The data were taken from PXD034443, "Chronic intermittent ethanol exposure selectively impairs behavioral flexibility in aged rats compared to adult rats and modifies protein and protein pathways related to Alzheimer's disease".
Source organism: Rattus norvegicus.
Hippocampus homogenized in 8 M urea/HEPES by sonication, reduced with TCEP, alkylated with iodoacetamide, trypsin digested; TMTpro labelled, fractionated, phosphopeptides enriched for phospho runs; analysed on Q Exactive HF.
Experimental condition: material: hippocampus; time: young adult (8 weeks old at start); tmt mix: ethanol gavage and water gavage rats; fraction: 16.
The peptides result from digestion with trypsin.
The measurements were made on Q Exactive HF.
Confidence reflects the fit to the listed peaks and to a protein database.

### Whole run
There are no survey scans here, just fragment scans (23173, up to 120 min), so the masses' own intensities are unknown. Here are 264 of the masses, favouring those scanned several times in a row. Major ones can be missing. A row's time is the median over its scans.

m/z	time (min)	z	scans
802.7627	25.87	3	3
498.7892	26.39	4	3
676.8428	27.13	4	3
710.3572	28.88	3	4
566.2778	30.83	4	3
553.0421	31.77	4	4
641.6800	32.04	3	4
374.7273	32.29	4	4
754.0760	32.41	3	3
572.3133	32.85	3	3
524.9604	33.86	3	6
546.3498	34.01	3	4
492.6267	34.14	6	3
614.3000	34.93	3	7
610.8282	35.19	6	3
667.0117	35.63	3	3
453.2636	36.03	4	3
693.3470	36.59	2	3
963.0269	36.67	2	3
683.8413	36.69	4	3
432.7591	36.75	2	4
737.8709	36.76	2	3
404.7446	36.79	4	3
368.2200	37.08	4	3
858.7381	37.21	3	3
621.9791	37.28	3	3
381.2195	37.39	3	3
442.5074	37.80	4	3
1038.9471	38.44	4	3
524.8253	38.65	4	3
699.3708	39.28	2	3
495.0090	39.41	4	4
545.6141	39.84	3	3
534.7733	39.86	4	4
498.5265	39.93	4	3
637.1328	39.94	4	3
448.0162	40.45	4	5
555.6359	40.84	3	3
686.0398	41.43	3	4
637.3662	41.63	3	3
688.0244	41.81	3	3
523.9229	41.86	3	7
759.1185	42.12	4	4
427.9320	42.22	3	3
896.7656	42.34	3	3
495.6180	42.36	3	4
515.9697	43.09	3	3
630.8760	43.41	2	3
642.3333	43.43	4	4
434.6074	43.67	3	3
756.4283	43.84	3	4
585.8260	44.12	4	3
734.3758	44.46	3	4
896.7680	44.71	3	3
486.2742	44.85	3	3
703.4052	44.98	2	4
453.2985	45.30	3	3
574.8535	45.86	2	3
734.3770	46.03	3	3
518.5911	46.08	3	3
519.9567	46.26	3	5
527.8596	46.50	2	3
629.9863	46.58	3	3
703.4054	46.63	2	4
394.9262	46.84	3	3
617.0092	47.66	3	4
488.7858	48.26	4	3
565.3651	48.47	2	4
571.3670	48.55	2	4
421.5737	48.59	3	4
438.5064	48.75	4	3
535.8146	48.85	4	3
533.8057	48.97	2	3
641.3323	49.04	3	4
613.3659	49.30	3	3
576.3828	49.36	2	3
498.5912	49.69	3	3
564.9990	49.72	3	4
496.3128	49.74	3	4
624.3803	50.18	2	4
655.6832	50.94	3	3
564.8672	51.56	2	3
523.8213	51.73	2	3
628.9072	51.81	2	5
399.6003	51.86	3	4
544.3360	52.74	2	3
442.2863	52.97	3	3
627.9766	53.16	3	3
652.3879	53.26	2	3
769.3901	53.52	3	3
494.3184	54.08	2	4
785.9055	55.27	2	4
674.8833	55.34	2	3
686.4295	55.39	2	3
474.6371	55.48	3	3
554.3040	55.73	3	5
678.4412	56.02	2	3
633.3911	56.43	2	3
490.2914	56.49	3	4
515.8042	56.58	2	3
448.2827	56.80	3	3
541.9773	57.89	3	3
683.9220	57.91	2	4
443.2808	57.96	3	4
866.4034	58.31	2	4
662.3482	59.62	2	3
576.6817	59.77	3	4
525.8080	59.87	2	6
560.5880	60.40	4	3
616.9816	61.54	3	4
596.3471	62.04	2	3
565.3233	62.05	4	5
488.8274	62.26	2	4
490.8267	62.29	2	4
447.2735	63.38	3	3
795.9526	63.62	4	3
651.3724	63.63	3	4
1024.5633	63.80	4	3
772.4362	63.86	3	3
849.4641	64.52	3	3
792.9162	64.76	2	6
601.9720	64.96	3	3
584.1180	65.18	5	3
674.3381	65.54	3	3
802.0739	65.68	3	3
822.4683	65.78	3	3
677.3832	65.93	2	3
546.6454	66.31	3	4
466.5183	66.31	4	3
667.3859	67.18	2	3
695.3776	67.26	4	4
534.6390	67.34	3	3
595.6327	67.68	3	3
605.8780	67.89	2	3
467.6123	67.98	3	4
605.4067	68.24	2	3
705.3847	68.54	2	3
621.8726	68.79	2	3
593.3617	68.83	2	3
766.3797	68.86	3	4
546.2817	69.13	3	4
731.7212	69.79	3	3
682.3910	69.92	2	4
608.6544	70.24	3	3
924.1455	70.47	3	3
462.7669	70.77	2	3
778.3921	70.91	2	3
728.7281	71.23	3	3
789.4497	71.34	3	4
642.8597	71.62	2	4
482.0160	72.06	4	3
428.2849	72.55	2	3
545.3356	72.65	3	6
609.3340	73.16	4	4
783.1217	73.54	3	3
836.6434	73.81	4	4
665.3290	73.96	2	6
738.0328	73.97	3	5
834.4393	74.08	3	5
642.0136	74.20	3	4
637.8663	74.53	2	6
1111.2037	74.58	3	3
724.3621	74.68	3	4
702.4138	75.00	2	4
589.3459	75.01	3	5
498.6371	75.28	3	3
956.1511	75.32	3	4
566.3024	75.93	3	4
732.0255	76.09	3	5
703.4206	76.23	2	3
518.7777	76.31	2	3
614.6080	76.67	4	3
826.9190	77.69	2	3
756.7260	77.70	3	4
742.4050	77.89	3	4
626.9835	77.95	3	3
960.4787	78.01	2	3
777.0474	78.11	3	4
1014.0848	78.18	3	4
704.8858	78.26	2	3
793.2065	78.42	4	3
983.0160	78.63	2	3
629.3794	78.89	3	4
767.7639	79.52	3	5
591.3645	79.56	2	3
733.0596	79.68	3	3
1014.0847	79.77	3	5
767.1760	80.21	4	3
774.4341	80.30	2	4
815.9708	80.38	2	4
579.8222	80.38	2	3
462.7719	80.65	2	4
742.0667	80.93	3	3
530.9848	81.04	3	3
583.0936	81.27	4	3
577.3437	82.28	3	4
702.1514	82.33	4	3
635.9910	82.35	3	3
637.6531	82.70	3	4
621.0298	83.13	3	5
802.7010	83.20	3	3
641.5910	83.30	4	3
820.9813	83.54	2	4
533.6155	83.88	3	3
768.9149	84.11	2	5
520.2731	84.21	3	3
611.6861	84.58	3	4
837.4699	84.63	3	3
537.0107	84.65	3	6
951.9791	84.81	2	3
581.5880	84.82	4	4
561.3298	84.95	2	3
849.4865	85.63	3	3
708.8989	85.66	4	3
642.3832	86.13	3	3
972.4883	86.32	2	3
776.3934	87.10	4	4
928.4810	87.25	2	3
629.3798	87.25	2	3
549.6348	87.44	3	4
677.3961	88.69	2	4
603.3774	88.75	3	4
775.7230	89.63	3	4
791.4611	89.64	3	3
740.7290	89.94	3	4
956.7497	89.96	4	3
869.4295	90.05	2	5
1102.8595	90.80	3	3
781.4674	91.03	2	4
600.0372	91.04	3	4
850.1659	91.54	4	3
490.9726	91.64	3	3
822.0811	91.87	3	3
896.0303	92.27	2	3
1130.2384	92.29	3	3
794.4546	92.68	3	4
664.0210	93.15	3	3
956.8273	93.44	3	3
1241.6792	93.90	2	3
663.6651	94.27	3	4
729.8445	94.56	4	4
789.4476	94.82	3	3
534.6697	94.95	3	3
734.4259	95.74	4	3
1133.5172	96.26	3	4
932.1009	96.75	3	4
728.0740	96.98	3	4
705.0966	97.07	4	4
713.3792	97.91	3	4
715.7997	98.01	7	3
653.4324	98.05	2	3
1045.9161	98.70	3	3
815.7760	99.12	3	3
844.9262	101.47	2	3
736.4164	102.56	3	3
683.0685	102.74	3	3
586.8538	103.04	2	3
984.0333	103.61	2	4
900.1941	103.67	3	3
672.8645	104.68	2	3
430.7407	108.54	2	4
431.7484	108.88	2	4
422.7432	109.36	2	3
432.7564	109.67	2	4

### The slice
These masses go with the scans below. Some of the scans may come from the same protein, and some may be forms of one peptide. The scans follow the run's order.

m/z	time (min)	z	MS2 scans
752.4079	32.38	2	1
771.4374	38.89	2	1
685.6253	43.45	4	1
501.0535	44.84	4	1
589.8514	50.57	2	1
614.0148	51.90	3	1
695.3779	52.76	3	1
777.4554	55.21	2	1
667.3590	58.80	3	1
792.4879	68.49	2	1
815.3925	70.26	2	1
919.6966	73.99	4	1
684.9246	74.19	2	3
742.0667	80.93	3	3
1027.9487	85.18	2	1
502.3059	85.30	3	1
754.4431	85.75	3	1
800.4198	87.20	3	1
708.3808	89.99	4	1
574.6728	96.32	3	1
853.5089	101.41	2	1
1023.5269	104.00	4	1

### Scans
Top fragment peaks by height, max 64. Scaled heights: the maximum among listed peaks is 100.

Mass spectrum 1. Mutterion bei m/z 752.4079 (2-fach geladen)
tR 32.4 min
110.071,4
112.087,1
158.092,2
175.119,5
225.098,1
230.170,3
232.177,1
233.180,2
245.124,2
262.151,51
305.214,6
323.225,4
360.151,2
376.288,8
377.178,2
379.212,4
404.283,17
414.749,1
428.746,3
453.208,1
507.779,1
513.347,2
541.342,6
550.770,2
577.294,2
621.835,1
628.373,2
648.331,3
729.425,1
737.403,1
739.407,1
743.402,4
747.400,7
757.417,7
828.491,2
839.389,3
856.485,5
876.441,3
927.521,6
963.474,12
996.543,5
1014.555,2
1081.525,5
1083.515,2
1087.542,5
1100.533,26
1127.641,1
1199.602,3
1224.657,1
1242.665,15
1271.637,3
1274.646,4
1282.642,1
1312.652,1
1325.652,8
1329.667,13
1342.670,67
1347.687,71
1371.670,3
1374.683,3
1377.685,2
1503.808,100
Leading candidate: [TMTpro]-VHSEVASLDSR, secure
Fragment annotation: 175.119 (y1); 262.151 (y2); 377.178 (y3); 577.294 (y5); 648.331 (y6); 747.400 (y7); 876.441 (y8); 963.474 (y9); 1100.533 (y10); 550.770 (y10 2+); 404.283 (b1); 541.342 (b2); 628.373 (b3); 757.417 (b4); 856.485 (b5); 428.746 (b5 2+); 927.521 (b6); 1014.555 (b7); 507.779 (b7 2+); 1127.641 (b8); 1242.665 (b9); 621.835 (b9 2+); 158.092 (y1-NH3); 245.124 (y2-NH3); 360.151 (y3-NH3); 1083.515 (y10-NH3); 739.407 (b4-H2O); 996.543 (b7-H2O); 1224.657 (b9-H2O); 376.288 (a1); 513.347 (a2); 729.425 (a4); 828.491 (a5); 743.402 (precursor-H2O 2+); 1503.808 (precursor); 453.208 (int(HSEV)); 110.071 (imm(H)); 112.087 (imm(R-NH3)); 305.214 (tag ion)

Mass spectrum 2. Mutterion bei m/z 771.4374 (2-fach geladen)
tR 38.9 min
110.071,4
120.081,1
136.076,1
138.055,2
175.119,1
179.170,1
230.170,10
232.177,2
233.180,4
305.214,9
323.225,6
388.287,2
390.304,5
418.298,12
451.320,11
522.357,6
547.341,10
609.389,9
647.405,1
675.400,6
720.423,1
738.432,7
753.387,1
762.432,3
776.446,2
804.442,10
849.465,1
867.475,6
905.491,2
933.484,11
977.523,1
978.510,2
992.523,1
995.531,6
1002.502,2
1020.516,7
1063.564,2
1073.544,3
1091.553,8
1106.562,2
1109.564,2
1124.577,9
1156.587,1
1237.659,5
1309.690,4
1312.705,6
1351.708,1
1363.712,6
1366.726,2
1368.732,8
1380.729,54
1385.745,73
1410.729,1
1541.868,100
Leading candidate: [TMTpro]-LEQEESAK[TMTpro], secure
Fragment annotation: 451.320 (y1); 522.357 (y2); 609.389 (y3); 738.432 (y4); 867.475 (y5); 995.531 (y6); 1124.577 (y7); 418.298 (b1); 547.341 (b2); 675.400 (b3); 804.442 (b4); 933.484 (b5); 1020.516 (b6); 1091.553 (b7); 720.423 (y4-H2O); 849.465 (y5-H2O); 977.523 (y6-H2O); 978.510 (y6-NH3); 1106.562 (y7-H2O); 1002.502 (b6-H2O); 1073.544 (b7-H2O); 390.304 (a1); 647.405 (a3); 776.446 (a4); 905.491 (a5); 992.523 (a6); 1063.564 (a7); 762.432 (precursor-H2O 2+); 1541.868 (precursor); 305.214 (tag ion)

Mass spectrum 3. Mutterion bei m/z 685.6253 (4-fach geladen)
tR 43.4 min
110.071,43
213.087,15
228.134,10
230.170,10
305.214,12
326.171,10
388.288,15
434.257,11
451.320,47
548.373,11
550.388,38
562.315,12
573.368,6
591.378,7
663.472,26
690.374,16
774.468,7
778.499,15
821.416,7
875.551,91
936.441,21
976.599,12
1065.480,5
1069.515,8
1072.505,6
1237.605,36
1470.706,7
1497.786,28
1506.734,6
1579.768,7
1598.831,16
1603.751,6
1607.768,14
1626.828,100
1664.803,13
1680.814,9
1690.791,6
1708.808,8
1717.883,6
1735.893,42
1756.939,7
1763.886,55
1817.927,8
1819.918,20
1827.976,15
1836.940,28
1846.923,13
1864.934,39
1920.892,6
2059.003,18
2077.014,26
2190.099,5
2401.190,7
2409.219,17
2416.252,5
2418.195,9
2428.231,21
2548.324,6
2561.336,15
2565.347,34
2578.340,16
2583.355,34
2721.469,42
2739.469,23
Leading candidate: [TMTpro]-EQQMDEK[TMTpro]EHTPDIVK[TMTpro], secure
Fragment annotation: 451.320 (y1); 550.388 (y2); 663.472 (y3); 778.499 (y4); 875.551 (y5); 976.599 (y6); 434.257 (b1); 562.315 (b2); 690.374 (b3); 821.416 (b4); 936.441 (b5); 1065.480 (b6); 1497.786 (b7); 1626.828 (b8); 1763.886 (b9); 1864.934 (b10); 2077.014 (b12); 2190.099 (b13); 1846.923 (b10-H2O); 2059.003 (b12-H2O); 1598.831 (a8); 1735.893 (a9); 1836.940 (a10); 2739.469 (precursor); 213.087 (int(PD)); 326.171 (int(PDI)); 110.071 (imm(H)); 305.214 (tag ion)

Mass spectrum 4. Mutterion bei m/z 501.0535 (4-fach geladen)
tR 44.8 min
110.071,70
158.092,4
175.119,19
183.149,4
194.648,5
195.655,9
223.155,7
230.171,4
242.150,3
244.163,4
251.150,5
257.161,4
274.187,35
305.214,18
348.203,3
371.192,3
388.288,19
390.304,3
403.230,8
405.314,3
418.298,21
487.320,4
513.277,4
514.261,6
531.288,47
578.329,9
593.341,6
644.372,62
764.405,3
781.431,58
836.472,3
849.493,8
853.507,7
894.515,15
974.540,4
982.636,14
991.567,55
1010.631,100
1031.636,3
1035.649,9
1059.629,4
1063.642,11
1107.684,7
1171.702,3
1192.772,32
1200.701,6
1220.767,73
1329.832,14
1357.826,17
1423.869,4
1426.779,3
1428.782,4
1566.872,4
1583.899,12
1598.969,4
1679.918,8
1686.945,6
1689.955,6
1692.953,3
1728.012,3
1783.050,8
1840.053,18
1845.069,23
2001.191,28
Leading candidate: [TMTpro]-IC[Carbamidomethyl]K[TMTpro]PLHIQEVR, secure
Fragment annotation: 175.119 (y1); 274.187 (y2); 403.230 (y3); 531.288 (y4); 644.372 (y5); 781.431 (y6); 894.515 (y7); 991.567 (y8); 1423.869 (y9); 1583.899 (y10); 418.298 (b1); 578.329 (b2); 1010.631 (b3); 1107.684 (b4); 1220.767 (b5); 1357.826 (b6); 1598.969 (b8); 1728.012 (b9); 158.092 (y1-NH3); 257.161 (y2-NH3); 513.277 (y4-H2O); 514.261 (y4-NH3); 764.405 (y6-NH3); 974.540 (y8-NH3); 1566.872 (y10-NH3); 390.304 (a1); 982.636 (a3); 1192.772 (a5); 1329.832 (a6); 2001.191 (precursor); 223.155 (int(LH-CO)); 242.150 (int(IQ)); 251.150 (int(LH)); 348.203 (int(PLH)); 371.192 (int(IQE)); 593.341 (int(C[Carbamidomethyl]K[TMTpro])); 110.071 (imm(H)); 305.214 (tag ion)

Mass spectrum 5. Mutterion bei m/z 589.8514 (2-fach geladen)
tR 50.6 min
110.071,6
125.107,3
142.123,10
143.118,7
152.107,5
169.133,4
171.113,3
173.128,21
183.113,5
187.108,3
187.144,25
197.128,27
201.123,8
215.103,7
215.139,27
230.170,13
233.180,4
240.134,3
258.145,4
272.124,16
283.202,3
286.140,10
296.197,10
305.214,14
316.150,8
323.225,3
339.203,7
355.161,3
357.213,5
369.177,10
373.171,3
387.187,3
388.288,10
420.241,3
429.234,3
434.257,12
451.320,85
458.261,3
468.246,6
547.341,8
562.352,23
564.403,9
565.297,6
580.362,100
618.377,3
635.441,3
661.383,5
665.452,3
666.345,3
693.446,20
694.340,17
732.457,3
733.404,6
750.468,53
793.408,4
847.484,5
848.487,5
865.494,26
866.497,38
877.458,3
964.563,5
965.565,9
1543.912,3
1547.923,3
Leading candidate: LTVDGLEK[TMTpro], secure
Fragment annotation: 451.320 (y1); 580.362 (y2); 693.446 (y3); 750.468 (y4); 865.494 (y5); 964.563 (y6); 215.139 (b2); 429.234 (b4); 562.352 (y2-H2O); 732.457 (y4-H2O); 847.484 (y5-H2O); 197.128 (b2-H2O); 296.197 (b3-H2O); 468.246 (b5-H2O); 187.144 (a2); 143.118 (int(GL-CO)); 171.113 (int(GL)); 173.128 (int(TV-CO)); 183.113 (int(TV-H2O)); 187.108 (int(VD-CO)); 201.123 (int(TV)); 215.103 (int(VD)); 272.124 (int(VDG)); 286.140 (int(DGL)); 316.150 (int(TVD)); 373.171 (int(TVDG)); 305.214 (tag ion); 848.487 (y5-H2O isotope)

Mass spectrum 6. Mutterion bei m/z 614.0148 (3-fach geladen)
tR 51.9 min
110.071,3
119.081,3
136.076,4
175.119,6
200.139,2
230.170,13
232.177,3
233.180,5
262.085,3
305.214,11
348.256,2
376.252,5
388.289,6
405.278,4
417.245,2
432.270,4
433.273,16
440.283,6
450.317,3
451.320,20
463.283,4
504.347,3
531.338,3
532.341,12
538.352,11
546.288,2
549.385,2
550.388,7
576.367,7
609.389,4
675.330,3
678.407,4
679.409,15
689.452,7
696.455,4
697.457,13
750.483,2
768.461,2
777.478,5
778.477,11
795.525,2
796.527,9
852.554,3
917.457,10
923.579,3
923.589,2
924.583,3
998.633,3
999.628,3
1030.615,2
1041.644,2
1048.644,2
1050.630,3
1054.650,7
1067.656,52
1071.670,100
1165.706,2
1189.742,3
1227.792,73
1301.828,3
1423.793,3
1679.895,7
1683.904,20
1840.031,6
Leading candidate: [TMTpro]-AK[TMTpro]DLEEELER, probable
Fragment annotation: 175.119 (y1); 417.245 (y3); 546.288 (y4); 675.330 (y5); 917.457 (y7); 376.252 (b1); 923.579 (b3); 1165.706 (b5); 1423.793 (b7); 348.256 (a1); 1840.031 (precursor); 305.214 (tag ion)

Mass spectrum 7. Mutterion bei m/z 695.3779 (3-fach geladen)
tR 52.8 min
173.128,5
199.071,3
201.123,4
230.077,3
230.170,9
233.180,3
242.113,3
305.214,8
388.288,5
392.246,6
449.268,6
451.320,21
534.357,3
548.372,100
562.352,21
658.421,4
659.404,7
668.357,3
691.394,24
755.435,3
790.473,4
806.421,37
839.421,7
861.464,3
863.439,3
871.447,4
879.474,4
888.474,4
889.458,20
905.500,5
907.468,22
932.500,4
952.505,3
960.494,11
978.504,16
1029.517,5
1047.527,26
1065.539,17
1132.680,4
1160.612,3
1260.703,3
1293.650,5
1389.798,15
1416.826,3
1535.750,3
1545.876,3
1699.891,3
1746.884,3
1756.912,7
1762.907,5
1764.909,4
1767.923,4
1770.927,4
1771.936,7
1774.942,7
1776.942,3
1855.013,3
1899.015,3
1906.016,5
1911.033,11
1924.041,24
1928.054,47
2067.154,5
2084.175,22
Leading candidate: [TMTpro]-SGLEDTASLDNQPK[TMTpro] via the M+1 peak, secure
Fragment annotation: 451.320 (y1); 548.372 (y2); 790.473 (y4); 905.500 (y5); 392.246 (b1); 449.268 (b2); 562.352 (b3); 691.394 (b4); 806.421 (b5); 907.468 (b6); 978.504 (b7); 1065.539 (b8); 1293.650 (b10); 1535.750 (b12); 658.421 (y3-H2O); 659.404 (y3-NH3); 888.474 (y5-NH3); 889.458 (b6-H2O); 960.494 (b7-H2O); 1047.527 (b8-H2O); 1160.612 (b9-H2O); 534.357 (a3); 879.474 (a6); 173.128 (int(SL-CO)); 201.123 (int(SL)); 230.077 (int(DN)); 305.214 (tag ion)

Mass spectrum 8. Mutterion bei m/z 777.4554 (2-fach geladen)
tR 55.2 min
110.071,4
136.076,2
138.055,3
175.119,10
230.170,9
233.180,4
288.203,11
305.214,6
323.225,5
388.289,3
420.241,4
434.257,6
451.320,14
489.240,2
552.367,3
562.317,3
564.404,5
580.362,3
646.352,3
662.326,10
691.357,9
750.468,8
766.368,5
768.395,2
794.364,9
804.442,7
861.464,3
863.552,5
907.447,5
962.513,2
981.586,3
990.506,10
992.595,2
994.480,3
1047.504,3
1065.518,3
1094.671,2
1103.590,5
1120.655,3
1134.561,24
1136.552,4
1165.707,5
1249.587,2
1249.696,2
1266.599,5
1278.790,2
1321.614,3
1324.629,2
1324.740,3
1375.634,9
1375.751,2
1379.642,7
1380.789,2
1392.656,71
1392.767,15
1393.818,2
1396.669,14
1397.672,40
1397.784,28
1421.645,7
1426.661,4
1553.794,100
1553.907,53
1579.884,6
Leading candidate: [TMTpro]-EQELGELK[TMTpro], probable
Fragment annotation: 451.320 (y1); 564.404 (y2); 750.468 (y4); 863.552 (y5); 992.595 (y6); 1120.655 (y7); 434.257 (b1); 562.317 (b2); 691.357 (b3); 804.442 (b4); 861.464 (b5); 990.506 (b6); 1103.590 (b7); 962.513 (a6); 1553.907 (precursor); 305.214 (tag ion)

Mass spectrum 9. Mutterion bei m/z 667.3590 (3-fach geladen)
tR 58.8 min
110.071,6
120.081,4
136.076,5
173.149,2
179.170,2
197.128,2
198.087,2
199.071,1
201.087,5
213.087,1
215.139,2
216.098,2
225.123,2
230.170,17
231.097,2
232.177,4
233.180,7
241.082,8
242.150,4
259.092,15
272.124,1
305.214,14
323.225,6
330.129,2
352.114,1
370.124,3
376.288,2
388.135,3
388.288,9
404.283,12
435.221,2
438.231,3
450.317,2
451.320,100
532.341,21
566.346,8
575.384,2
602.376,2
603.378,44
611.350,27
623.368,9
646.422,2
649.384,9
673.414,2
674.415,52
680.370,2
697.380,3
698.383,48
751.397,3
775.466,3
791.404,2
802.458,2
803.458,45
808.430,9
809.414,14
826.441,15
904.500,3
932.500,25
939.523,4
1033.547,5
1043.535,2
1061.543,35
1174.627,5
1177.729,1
Leading candidate: [TMTpro]-VQAAEEELQSC[Carbamidomethyl]K[TMTpro], secure
Fragment annotation: 451.320 (y1); 611.350 (y2); 698.383 (y3); 826.441 (y4); 939.523 (y5); 404.283 (b1); 532.341 (b2); 603.378 (b3); 674.415 (b4); 803.458 (b5); 932.500 (b6); 1061.543 (b7); 1174.627 (b8); 680.370 (y3-H2O); 808.430 (y4-H2O); 809.414 (y4-NH3); 1043.535 (b7-H2O); 376.288 (a1); 575.384 (a3); 646.422 (a4); 775.466 (a5); 904.500 (a6); 1033.547 (a7); 198.087 (int(QS-H2O)); 201.087 (int(AE)); 216.098 (int(QS)); 231.097 (int(EE-CO)); 241.082 (int(EE-H2O)); 242.150 (int(LQ)); 259.092 (int(EE)); 272.124 (int(AAE)); 330.129 (int(AEE)); 370.124 (int(EEE-H2O)); 388.135 (int(EEE)); 305.214 (tag ion)

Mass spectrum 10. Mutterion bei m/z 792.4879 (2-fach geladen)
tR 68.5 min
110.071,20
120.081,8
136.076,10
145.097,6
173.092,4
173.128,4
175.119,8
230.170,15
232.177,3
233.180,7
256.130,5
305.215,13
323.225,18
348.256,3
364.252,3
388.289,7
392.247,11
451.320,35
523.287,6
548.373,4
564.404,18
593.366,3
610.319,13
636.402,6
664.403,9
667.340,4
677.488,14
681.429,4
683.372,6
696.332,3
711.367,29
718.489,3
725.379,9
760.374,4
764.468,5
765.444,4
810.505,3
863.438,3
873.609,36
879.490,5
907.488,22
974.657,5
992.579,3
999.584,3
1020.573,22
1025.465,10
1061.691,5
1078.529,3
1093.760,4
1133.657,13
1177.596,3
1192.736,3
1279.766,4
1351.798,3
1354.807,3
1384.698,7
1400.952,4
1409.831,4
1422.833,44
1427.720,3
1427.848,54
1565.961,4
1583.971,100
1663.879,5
Leading candidate: [TMTpro]-SMSTPVILK[TMTpro], secure
Fragment annotation: 451.320 (y1); 564.404 (y2); 677.488 (y3); 873.609 (y5); 974.657 (y6); 1061.691 (y7); 1192.736 (y8); 392.247 (b1); 523.287 (b2); 610.319 (b3); 711.367 (b4); 907.488 (b6); 1020.573 (b7); 1133.657 (b8); 364.252 (a1); 683.372 (a4); 879.490 (a6); 992.579 (a7); 1583.971 (precursor); 305.215 (tag ion)

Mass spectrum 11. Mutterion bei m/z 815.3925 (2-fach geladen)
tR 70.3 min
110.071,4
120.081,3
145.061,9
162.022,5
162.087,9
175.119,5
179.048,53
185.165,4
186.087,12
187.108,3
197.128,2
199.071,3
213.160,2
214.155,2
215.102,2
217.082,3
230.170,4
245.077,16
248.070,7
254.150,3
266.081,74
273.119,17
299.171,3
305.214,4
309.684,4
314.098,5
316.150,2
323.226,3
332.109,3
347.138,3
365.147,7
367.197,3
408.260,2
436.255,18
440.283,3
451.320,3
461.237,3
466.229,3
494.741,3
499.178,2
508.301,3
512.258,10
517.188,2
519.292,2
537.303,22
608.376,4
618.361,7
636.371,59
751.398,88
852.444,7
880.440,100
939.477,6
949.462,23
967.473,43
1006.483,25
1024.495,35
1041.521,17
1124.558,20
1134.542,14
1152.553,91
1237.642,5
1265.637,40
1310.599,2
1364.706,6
Leading candidate: [TMTpro]-MTVDESGQLVSC[Carbamidomethyl], secure
Fragment annotation: 179.048 (y1); 266.081 (y2); 365.147 (y3); 436.255 (b1); 537.303 (b2); 636.371 (b3); 751.398 (b4); 880.440 (b5); 967.473 (b6); 1024.495 (b7); 1152.553 (b8); 1265.637 (b9); 1364.706 (b10); 248.070 (y2-H2O); 347.138 (y3-H2O); 519.292 (b2-H2O); 618.361 (b3-H2O); 949.462 (b6-H2O); 1006.483 (b7-H2O); 1134.542 (b8-H2O); 408.260 (a1); 608.376 (a3); 852.444 (a5); 939.477 (a6); 1124.558 (a8); 1237.642 (a9); 145.061 (int(SG)); 185.165 (int(LV-CO)); 186.087 (int(GQ)); 187.108 (int(VS)); 199.071 (int(ES-H2O)); 213.160 (int(LV)); 215.102 (int(VD)); 217.082 (int(ES)); 245.077 (int(DE)); 273.119 (int(SGQ)); 299.171 (int(GQL)); 314.098 (int(DES-H2O)); 316.150 (int(TVD)); 332.109 (int(DES)); 305.214 (tag ion)

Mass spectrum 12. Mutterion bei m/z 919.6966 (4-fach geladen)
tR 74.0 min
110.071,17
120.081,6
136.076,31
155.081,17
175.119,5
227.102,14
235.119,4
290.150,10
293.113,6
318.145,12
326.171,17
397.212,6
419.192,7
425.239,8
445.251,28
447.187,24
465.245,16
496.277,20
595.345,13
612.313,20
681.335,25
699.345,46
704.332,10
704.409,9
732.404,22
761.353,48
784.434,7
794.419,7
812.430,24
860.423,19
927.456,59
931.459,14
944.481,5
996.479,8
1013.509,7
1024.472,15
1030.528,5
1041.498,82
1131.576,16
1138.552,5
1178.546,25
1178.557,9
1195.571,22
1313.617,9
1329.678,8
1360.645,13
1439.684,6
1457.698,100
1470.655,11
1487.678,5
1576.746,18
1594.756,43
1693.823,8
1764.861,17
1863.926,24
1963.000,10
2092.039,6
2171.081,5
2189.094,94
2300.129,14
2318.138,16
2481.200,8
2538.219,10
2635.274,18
Leading candidate: [TMTpro]-C[Carbamidomethyl]FSIDNPGYEPEVVAVHPGGDTVAVGGSDGNVR, secure
Fragment annotation: 175.119 (y1); 445.251 (y4); 704.332 (y7); 761.353 (y8); 860.423 (y9); 931.459 (y10); 1030.528 (y11); 1131.576 (y12); 1360.645 (y15); 1457.698 (y16); 1594.756 (y17); 1693.823 (y18); 1764.861 (y19); 1863.926 (y20); 1963.000 (y21); 2092.039 (y22); 2189.094 (y23); 2318.138 (y24); 2481.200 (y25); 2538.219 (y26); 2635.274 (y27); 465.245 (b1); 612.313 (b2); 699.345 (b3); 812.430 (b4); 927.456 (b5); 1041.498 (b6); 1138.552 (b7); 1195.571 (b8); 1487.678 (b10); 1013.509 (y11-NH3); 1439.684 (y16-H2O); 1576.746 (y17-H2O); 2171.081 (y23-H2O); 2300.129 (y24-H2O); 681.335 (b3-H2O); 794.419 (b4-H2O); 1024.472 (b6-NH3); 1178.546 (b8-NH3); 1470.655 (b10-NH3); 1178.557 (b19-NH3 2+); 784.434 (a4); 155.081 (int(PG)); 227.102 (int(EP)); 235.119 (int(HP)); 293.113 (int(YE)); 318.145 (int(PGY)); 326.171 (int(PEV)); 425.239 (int(PEVV)); 447.187 (int(PGYE)); 496.277 (int(PEVVA)); 595.345 (int(PEVVAV)); 110.071 (imm(H)); 120.081 (imm(F)); 136.076 (imm(Y))

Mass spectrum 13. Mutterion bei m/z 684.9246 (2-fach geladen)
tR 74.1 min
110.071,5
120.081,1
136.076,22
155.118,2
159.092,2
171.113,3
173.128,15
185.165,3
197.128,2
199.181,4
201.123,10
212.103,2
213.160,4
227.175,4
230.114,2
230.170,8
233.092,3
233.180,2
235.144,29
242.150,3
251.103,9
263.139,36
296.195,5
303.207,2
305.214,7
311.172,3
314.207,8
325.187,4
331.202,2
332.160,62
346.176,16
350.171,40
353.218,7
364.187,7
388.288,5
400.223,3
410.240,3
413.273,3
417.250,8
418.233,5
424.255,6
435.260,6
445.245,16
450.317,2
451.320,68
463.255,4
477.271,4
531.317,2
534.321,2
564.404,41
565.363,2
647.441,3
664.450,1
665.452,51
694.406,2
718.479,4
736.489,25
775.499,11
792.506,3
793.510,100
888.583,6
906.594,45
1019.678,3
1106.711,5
Leading candidate: VYSILGATLK[TMTpro], secure
Fragment annotation: 451.320 (y1); 564.404 (y2); 665.452 (y3); 736.489 (y4); 793.510 (y5); 906.594 (y6); 1019.678 (y7); 1106.711 (y8); 263.139 (b2); 350.171 (b3); 463.255 (b4); 647.441 (y3-H2O); 718.479 (y4-H2O); 775.499 (y5-H2O); 888.583 (y6-H2O); 332.160 (b3-H2O); 445.245 (b4-H2O); 235.144 (a2); 435.260 (a4); 171.113 (int(LG)); 173.128 (int(SI-CO)); 199.181 (int(IL-CO)); 201.123 (int(SI)); 212.103 (int(GAT-H2O)); 227.175 (int(IL)); 230.114 (int(GAT)); 233.092 (int(YS-H2O)); 242.150 (int(LGA)); 251.103 (int(YS)); 296.195 (int(SIL-H2O)); 314.207 (int(SIL)); 346.176 (int(YSI-H2O)); 364.187 (int(YSI)); 477.271 (int(YSIL)); 136.076 (imm(Y)); 305.214 (tag ion)

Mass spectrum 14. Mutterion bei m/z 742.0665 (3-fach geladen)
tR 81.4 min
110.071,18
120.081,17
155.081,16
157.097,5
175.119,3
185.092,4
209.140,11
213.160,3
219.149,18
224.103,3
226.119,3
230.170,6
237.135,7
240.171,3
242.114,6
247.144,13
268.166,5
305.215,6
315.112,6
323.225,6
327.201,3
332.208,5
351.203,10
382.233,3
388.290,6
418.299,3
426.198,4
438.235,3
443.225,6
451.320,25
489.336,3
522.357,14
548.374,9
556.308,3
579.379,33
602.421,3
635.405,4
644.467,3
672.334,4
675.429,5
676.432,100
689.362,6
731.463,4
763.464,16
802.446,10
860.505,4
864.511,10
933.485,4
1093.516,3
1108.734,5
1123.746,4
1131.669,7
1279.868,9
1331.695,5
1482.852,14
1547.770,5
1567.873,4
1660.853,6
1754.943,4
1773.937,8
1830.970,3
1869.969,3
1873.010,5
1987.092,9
Leading candidate: FVLSGANIMC[Carbamidomethyl]PGLTSPGAK[TMTpro], secure
Fragment annotation: 451.320 (y1); 522.357 (y2); 579.379 (y3); 676.432 (y4); 763.464 (y5); 382.233 (y5 2+); 864.511 (y6); 1131.669 (y9); 247.144 (b2); 689.362 (b7); 802.446 (b8); 933.485 (b9); 1093.516 (b10); 672.334 (b7-NH3); 219.149 (a2); 155.081 (int(PG)); 157.097 (int(SP-CO)); 185.092 (int(SP)); 213.160 (int(VL)); 224.103 (int(SPG-H2O)); 226.119 (int(PGA)); 242.114 (int(SPG)); 268.166 (int(PGL)); 315.112 (int(C[Carbamidomethyl]PG)); 120.081 (imm(F)); 305.215 (tag ion)

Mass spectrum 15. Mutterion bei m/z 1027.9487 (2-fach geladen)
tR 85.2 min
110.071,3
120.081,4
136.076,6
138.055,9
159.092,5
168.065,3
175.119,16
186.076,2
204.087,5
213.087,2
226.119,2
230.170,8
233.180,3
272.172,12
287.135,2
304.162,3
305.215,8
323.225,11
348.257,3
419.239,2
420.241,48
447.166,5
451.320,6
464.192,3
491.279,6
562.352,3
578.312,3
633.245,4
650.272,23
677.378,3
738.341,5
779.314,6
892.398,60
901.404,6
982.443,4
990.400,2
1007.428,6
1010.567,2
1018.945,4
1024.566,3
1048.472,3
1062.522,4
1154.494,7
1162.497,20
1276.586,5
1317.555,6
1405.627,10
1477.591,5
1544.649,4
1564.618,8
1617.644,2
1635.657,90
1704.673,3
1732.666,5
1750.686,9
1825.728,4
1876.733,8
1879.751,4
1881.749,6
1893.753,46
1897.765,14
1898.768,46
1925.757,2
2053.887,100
Leading candidate: [TMTpro]-N[Deamidated]ASC[Carbamidomethyl]YFDIEWC[Carbamidomethyl]ER, secure
Fragment annotation: 175.119 (y1); 304.162 (y2); 464.192 (y3); 650.272 (y4); 779.314 (y5); 892.398 (y6); 1007.428 (y7); 1154.494 (y8); 1317.555 (y9); 1477.591 (y10); 1564.618 (y11); 1635.657 (y12); 420.241 (b1); 491.279 (b2); 578.312 (b3); 738.341 (b4); 901.404 (b5); 1048.472 (b6); 1276.586 (b8); 1405.627 (b9); 287.135 (y2-NH3); 447.166 (y3-NH3); 633.245 (y4-NH3); 990.400 (y7-NH3); 1617.644 (y12-H2O); 1018.945 (precursor-H2O 2+); 120.081 (imm(F)); 136.076 (imm(Y)); 159.092 (imm(W)); 305.215 (tag ion)

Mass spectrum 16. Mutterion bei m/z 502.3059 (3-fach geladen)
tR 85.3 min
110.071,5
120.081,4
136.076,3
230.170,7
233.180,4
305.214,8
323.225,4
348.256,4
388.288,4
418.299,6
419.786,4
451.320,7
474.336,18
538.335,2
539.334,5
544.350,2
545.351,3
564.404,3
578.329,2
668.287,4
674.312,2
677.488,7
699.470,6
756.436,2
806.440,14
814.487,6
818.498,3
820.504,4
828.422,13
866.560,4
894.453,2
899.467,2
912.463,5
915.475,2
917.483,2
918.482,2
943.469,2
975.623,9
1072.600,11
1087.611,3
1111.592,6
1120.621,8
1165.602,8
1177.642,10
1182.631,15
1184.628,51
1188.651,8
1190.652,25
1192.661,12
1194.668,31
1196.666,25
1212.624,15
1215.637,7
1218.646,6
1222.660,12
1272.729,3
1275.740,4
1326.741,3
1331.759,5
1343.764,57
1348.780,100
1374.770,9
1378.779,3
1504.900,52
Leading candidate: [TMTpro]-IC[Carbamidomethyl]LDILK[TMTpro] with a sodium ion in place of a proton (+21.982 Da) (unlocalised), outside chance
Fragment annotation: 451.320 (y1); 564.404 (y2); 677.488 (y3); 1087.611 (y6); 418.299 (b1); 578.329 (b2); 828.422 (b4); 1504.900 (precursor); 305.214 (tag ion)

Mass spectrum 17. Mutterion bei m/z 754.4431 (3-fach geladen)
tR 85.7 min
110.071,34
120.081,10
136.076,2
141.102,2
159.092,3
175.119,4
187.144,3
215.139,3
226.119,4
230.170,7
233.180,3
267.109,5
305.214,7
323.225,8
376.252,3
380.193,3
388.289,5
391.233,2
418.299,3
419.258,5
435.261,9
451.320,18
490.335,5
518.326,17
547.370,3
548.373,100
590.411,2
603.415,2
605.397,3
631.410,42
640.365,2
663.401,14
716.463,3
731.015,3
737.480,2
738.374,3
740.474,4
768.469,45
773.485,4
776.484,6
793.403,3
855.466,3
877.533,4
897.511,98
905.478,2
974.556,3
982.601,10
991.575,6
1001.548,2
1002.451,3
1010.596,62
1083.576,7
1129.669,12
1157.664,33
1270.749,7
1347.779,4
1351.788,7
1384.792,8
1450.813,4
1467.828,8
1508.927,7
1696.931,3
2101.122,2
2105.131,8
Leading candidate: [TMTpro]-NVIHELFLNTLDPK[TMTpro], secure
Fragment annotation: 451.320 (y1); 548.373 (y2); 663.401 (y3); 776.484 (y4); 877.533 (y5); 991.575 (y6); 419.258 (b1); 518.326 (b2); 631.410 (b3); 768.469 (b4); 897.511 (b5); 1010.596 (b6); 1157.664 (b7); 1270.749 (b8); 1384.792 (b9); 974.556 (y6-NH3); 1347.779 (y9-NH3); 1467.828 (b10-H2O); 1696.931 (b12-NH3); 490.335 (a2); 603.415 (a3); 740.474 (a4); 982.601 (a6); 1129.669 (a7); 187.144 (int(TL-CO)); 215.139 (int(TL)); 267.109 (int(HE)); 380.193 (int(IHE)); 110.071 (imm(H)); 120.081 (imm(F)); 305.214 (tag ion)

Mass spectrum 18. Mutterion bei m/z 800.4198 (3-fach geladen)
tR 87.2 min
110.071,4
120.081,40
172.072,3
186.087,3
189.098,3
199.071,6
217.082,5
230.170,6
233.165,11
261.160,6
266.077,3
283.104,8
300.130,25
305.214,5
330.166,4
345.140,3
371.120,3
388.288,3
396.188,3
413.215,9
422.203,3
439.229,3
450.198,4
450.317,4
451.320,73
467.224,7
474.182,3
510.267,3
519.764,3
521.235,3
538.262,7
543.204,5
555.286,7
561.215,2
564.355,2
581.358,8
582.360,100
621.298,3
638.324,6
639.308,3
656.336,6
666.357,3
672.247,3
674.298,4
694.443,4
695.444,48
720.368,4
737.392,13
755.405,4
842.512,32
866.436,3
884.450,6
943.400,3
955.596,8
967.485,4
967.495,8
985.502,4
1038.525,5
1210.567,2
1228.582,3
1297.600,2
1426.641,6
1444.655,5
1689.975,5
Leading candidate: NGQLAATVETAGDSELFLMK[TMTpro], secure
Fragment annotation: 451.320 (y1); 582.360 (y2); 695.444 (y3); 842.512 (y4); 955.596 (y5); 172.072 (b2); 300.130 (b3); 413.215 (b4); 555.286 (b6); 656.336 (b7); 755.405 (b8); 884.450 (b9); 985.502 (b10); 1228.582 (b13); 1444.655 (b15); 283.104 (b3-NH3); 396.188 (b4-NH3); 467.224 (b5-NH3); 538.262 (b6-NH3); 638.324 (b7-H2O); 639.308 (b7-NH3); 737.392 (b8-H2O); 866.436 (b9-H2O); 967.485 (b10-H2O); 1038.525 (b11-H2O); 1210.567 (b13-H2O); 1297.600 (b14-H2O); 1426.641 (b15-H2O); 186.087 (int(GQ)); 199.071 (int(SE-H2O)); 217.082 (int(SE)); 233.165 (int(LF-CO)); 261.160 (int(LF)); 330.166 (int(TVE)); 345.140 (int(TAGD)); 120.081 (imm(F)); 305.214 (tag ion)

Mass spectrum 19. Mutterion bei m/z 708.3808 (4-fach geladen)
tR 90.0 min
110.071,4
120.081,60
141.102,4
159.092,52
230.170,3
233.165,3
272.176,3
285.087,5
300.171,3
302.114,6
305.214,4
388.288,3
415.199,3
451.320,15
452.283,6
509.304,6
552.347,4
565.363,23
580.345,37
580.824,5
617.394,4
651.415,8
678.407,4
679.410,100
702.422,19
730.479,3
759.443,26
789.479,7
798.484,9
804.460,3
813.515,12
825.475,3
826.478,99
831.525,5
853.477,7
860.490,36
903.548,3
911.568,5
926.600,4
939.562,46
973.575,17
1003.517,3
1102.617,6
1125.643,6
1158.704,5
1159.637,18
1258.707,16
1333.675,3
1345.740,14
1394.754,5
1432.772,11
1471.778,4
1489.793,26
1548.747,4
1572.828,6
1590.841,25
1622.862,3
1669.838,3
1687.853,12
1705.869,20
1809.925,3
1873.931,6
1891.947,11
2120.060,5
Leading candidate: [TMTpro]-FGAVFLWDTGSSVGEITGHNK[TMTpro], secure
Fragment annotation: 451.320 (y1); 565.363 (y2); 702.422 (y3); 759.443 (y4); 860.490 (y5); 973.575 (y6); 1102.617 (y7); 1159.637 (y8); 1258.707 (y9); 1345.740 (y10); 1432.772 (y11); 1489.793 (y12); 1590.841 (y13); 1705.869 (y14); 1891.947 (y15); 452.283 (b1); 509.304 (b2); 580.345 (b3); 679.410 (b4); 826.478 (b5); 939.562 (b6); 1125.643 (b7); 1471.778 (y12-H2O); 1687.853 (y14-H2O); 1873.931 (y15-H2O); 552.347 (a3); 651.415 (a4); 798.484 (a5); 911.568 (a6); 272.176 (int(LW-CO)); 300.171 (int(LW)); 302.114 (int(WD)); 415.199 (int(LWD)); 110.071 (imm(H)); 120.081 (imm(F)); 159.092 (imm(W)); 305.214 (tag ion)

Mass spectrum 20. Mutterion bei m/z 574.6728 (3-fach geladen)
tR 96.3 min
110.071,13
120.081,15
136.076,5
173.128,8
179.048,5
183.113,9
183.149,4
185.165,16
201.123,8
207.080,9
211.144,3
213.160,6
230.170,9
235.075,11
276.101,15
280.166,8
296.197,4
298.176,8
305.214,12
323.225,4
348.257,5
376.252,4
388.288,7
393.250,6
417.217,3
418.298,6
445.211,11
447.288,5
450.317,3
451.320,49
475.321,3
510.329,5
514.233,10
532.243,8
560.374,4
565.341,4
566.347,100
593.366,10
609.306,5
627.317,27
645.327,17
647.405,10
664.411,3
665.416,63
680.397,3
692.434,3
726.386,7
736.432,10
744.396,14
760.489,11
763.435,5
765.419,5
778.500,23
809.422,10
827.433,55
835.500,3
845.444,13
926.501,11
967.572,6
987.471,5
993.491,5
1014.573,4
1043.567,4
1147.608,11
Leading candidate: M[Oxidation]SPLSIVTVLVDK[TMTpro], secure
Fragment annotation: 451.320 (y1); 566.347 (y2); 665.416 (y3); 778.500 (y4); 235.075 (b2); 445.211 (b4); 532.243 (b5); 645.327 (b6); 744.396 (b7); 845.444 (b8); 647.405 (y3-H2O); 760.489 (y4-H2O); 514.233 (b5-H2O); 627.317 (b6-H2O); 680.397 (b7-CH4SO); 726.386 (b7-H2O); 827.433 (b8-H2O); 926.501 (b9-H2O); 207.080 (a2); 417.217 (a4); 173.128 (int(LS-CO)); 183.113 (int(LS-H2O)); 183.149 (int(PL-CO)); 185.165 (int(IV-CO)); 201.123 (int(LS)); 211.144 (int(PL)); 213.160 (int(IV)); 280.166 (int(SPL-H2O)); 298.176 (int(SPL)); 510.329 (int(PLSIV)); 305.214 (tag ion)

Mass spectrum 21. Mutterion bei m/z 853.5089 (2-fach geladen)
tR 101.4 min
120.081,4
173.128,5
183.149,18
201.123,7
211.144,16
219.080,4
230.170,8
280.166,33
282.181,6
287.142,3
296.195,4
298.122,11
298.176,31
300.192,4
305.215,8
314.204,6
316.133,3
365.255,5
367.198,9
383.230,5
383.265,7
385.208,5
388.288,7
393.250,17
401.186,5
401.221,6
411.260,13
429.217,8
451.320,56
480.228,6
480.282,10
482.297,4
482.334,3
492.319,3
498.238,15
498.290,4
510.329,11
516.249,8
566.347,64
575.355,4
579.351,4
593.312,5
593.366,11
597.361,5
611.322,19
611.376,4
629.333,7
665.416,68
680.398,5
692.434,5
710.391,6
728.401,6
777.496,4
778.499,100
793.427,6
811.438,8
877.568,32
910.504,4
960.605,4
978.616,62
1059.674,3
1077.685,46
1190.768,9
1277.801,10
Compared with scan 20, this peptide measures about 15.99 Da lighter. Shared peaks include that scan's y1, y2, y3 and y4. Shifted by that mass: scan 20's b2 to 219.080, b4 to 429.217, b5 to 516.249, b6 to 629.333, b7 to 728.401.
Leading candidate: MSPLSIVTVLVDK[TMTpro], secure
Fragment annotation: 451.320 (y1); 566.347 (y2); 665.416 (y3); 778.499 (y4); 877.568 (y5); 978.616 (y6); 1077.685 (y7); 1190.768 (y8); 1277.801 (y9); 219.080 (b2); 316.133 (b3); 429.217 (b4); 516.249 (b5); 629.333 (b6); 728.401 (b7); 960.605 (y6-H2O); 1059.674 (y7-H2O); 298.122 (b3-H2O); 498.238 (b5-H2O); 611.322 (b6-H2O); 710.391 (b7-H2O); 811.438 (b8-H2O); 910.504 (b9-H2O); 401.221 (a4); 173.128 (int(LS-CO)); 183.149 (int(PL-CO)); 201.123 (int(LS)); 211.144 (int(PL)); 280.166 (int(SPL-H2O)); 282.181 (int(SIV-H2O)); 298.176 (int(SPL)); 300.192 (int(SIV)); 385.208 (int(SPLS)); 411.260 (int(PLSI)); 510.329 (int(PLSIV)); 611.376 (int(PLSIVT)); 305.215 (tag ion)

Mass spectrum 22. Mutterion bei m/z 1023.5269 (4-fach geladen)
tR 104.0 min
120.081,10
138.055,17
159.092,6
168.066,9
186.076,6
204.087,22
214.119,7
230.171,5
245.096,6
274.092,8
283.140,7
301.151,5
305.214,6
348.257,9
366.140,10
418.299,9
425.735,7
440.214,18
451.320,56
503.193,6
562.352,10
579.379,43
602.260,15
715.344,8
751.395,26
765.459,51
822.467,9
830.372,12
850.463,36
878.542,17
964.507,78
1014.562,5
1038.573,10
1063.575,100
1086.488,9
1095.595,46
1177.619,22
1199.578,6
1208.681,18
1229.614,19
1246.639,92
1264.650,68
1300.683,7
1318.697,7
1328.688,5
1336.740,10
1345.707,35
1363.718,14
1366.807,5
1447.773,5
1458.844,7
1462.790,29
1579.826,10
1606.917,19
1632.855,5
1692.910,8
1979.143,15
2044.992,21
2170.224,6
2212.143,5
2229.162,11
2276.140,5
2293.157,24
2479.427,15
Leading candidate: [TMTpro]-IW[Dioxidation]DVNVNSVVSTFPM[Oxidation]GSNVLDQQLGC[Carbamidomethyl]LWQK[TMTpro], favoured; [TMTpro]-IW[Dioxidation]DVNVNSVVSTFP[Oxidation]MGSNVLDQQLGC[Carbamidomethyl]LWQK[TMTpro], outside chance
These differ only in where the modification sits.
Fragment annotation for the leading candidate: 451.320 (y1); 579.379 (y2); 765.459 (y3); 878.542 (y4); 1038.573 (y5); 1095.595 (y6); 1208.681 (y7); 1336.740 (y8); 1579.826 (y10); 1692.910 (y11); 418.299 (b1); 751.395 (b3); 850.463 (b4); 964.507 (b5); 1063.575 (b6); 1177.619 (b7); 1264.650 (b8); 1363.718 (b9); 1462.790 (b10); 562.352 (y2-NH3); 1447.773 (y9-NH3); 2276.140 (y17-H2O); 1246.639 (b8-H2O); 1345.707 (b9-H2O); 1632.855 (b12-H2O); 822.467 (a4); 214.119 (int(VN)); 245.096 (int(PM[Oxidation])); 283.140 (int(VNS-H2O)); 301.151 (int(VNS)); 503.193 (int(PM[Oxidation]GSN)); 602.260 (int(PM[Oxidation]GSNV)); 120.081 (imm(F)); 159.092 (imm(W)); 305.214 (tag ion)

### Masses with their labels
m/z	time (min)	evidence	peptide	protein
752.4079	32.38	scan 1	[TMTpro]-VHSEVASLDSR	Acot9
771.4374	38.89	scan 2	[TMTpro]-LEQEESAK[TMTpro]	Golga4
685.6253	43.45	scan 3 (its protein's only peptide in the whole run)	[TMTpro]-EQQMDEK[TMTpro]EHTPDIVK[TMTpro]	Rbsn (rests on one peptide)
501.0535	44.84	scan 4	[TMTpro]-IC[Carbamidomethyl]K[TMTpro]PLHIQEVR	Acot9
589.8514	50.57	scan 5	LTVDGLEK[TMTpro]	Mapre3
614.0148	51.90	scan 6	[TMTpro]-AK[TMTpro]DLEEELER	Mia2
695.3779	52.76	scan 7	[TMTpro]-SGLEDTASLDNQPK[TMTpro] via the M+1 peak	Mia2
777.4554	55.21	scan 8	[TMTpro]-EQELGELK[TMTpro]	Golga4
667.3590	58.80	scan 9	[TMTpro]-VQAAEEELQSC[Carbamidomethyl]K[TMTpro]	Golga4
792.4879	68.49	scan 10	[TMTpro]-SMSTPVILK[TMTpro]	Acot9
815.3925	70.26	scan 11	[TMTpro]-MTVDESGQLVSC[Carbamidomethyl]	Wdr1
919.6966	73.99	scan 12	[TMTpro]-C[Carbamidomethyl]FSIDNPGYEPEVVAVHPGGDTVAVGGSDGNVR	Wdr1
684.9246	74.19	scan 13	VYSILGATLK[TMTpro]	Wdr1
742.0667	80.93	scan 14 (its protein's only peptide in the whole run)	FVLSGANIMC[Carbamidomethyl]PGLTSPGAK[TMTpro]	Mcts1 (rests on one peptide)
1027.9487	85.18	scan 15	[TMTpro]-N[Deamidated]ASC[Carbamidomethyl]YFDIEWC[Carbamidomethyl]ER	Fscn1
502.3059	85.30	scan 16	[TMTpro]-IC[Carbamidomethyl]LDILK[TMTpro] with a sodium ion in place of a proton (+21.982 Da) (unlocalised) (only a guess)	Ube2n, if the peptide is right
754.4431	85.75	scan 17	[TMTpro]-NVIHELFLNTLDPK[TMTpro]	Acot9
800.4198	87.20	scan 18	NGQLAATVETAGDSELFLMK[TMTpro]	Fscn1
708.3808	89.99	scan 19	[TMTpro]-FGAVFLWDTGSSVGEITGHNK[TMTpro]	Wdr1
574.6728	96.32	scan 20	M[Oxidation]SPLSIVTVLVDK[TMTpro]	Acot9
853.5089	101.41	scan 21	MSPLSIVTVLVDK[TMTpro]	Acot9
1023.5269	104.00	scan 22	[TMTpro]-IW[Dioxidation]DVNVNSVVSTFPM[Oxidation]GSNVLDQQLGC[Carbamidomethyl]LWQK[TMTpro] (site uncertain)	Wdr1

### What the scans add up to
- Scans 1, 4, 10, 17, 20 and 21: 5 peptides of Acyl-CoA thioesterase 9 (Acot9, Q5U2X8). These scans cover residues 30-40, 138-150, 259-272, 373-383 and 424-432 of its 439 residues.
- Scans 2, 8 and 9: 3 peptides of Golgin A4 (Golga4, A0ABK0L400). These scans cover residues 1105-1112, 1213-1224 and 2118-2125 of its 2253 residues.
- Scans 6 and 7: 2 peptides of Melanoma inhibitory activity protein 2 (Mia2, A0A8I5ZSK4). These scans cover residues 901-914 and 1039-1048 of its 1405 residues.
- Scans 11, 12, 13, 19 and 22: 5 peptides of WD repeat-containing protein 1 (Wdr1, Q5RKI0). These scans cover residues 127-147, 260-289, 371-382 and 438-480 of its 606 residues.
- Scans 15 and 18: 2 peptides of Fascin (Fscn1, P85845). These scans cover residues 331-343 and 360-379 of its 493 residues.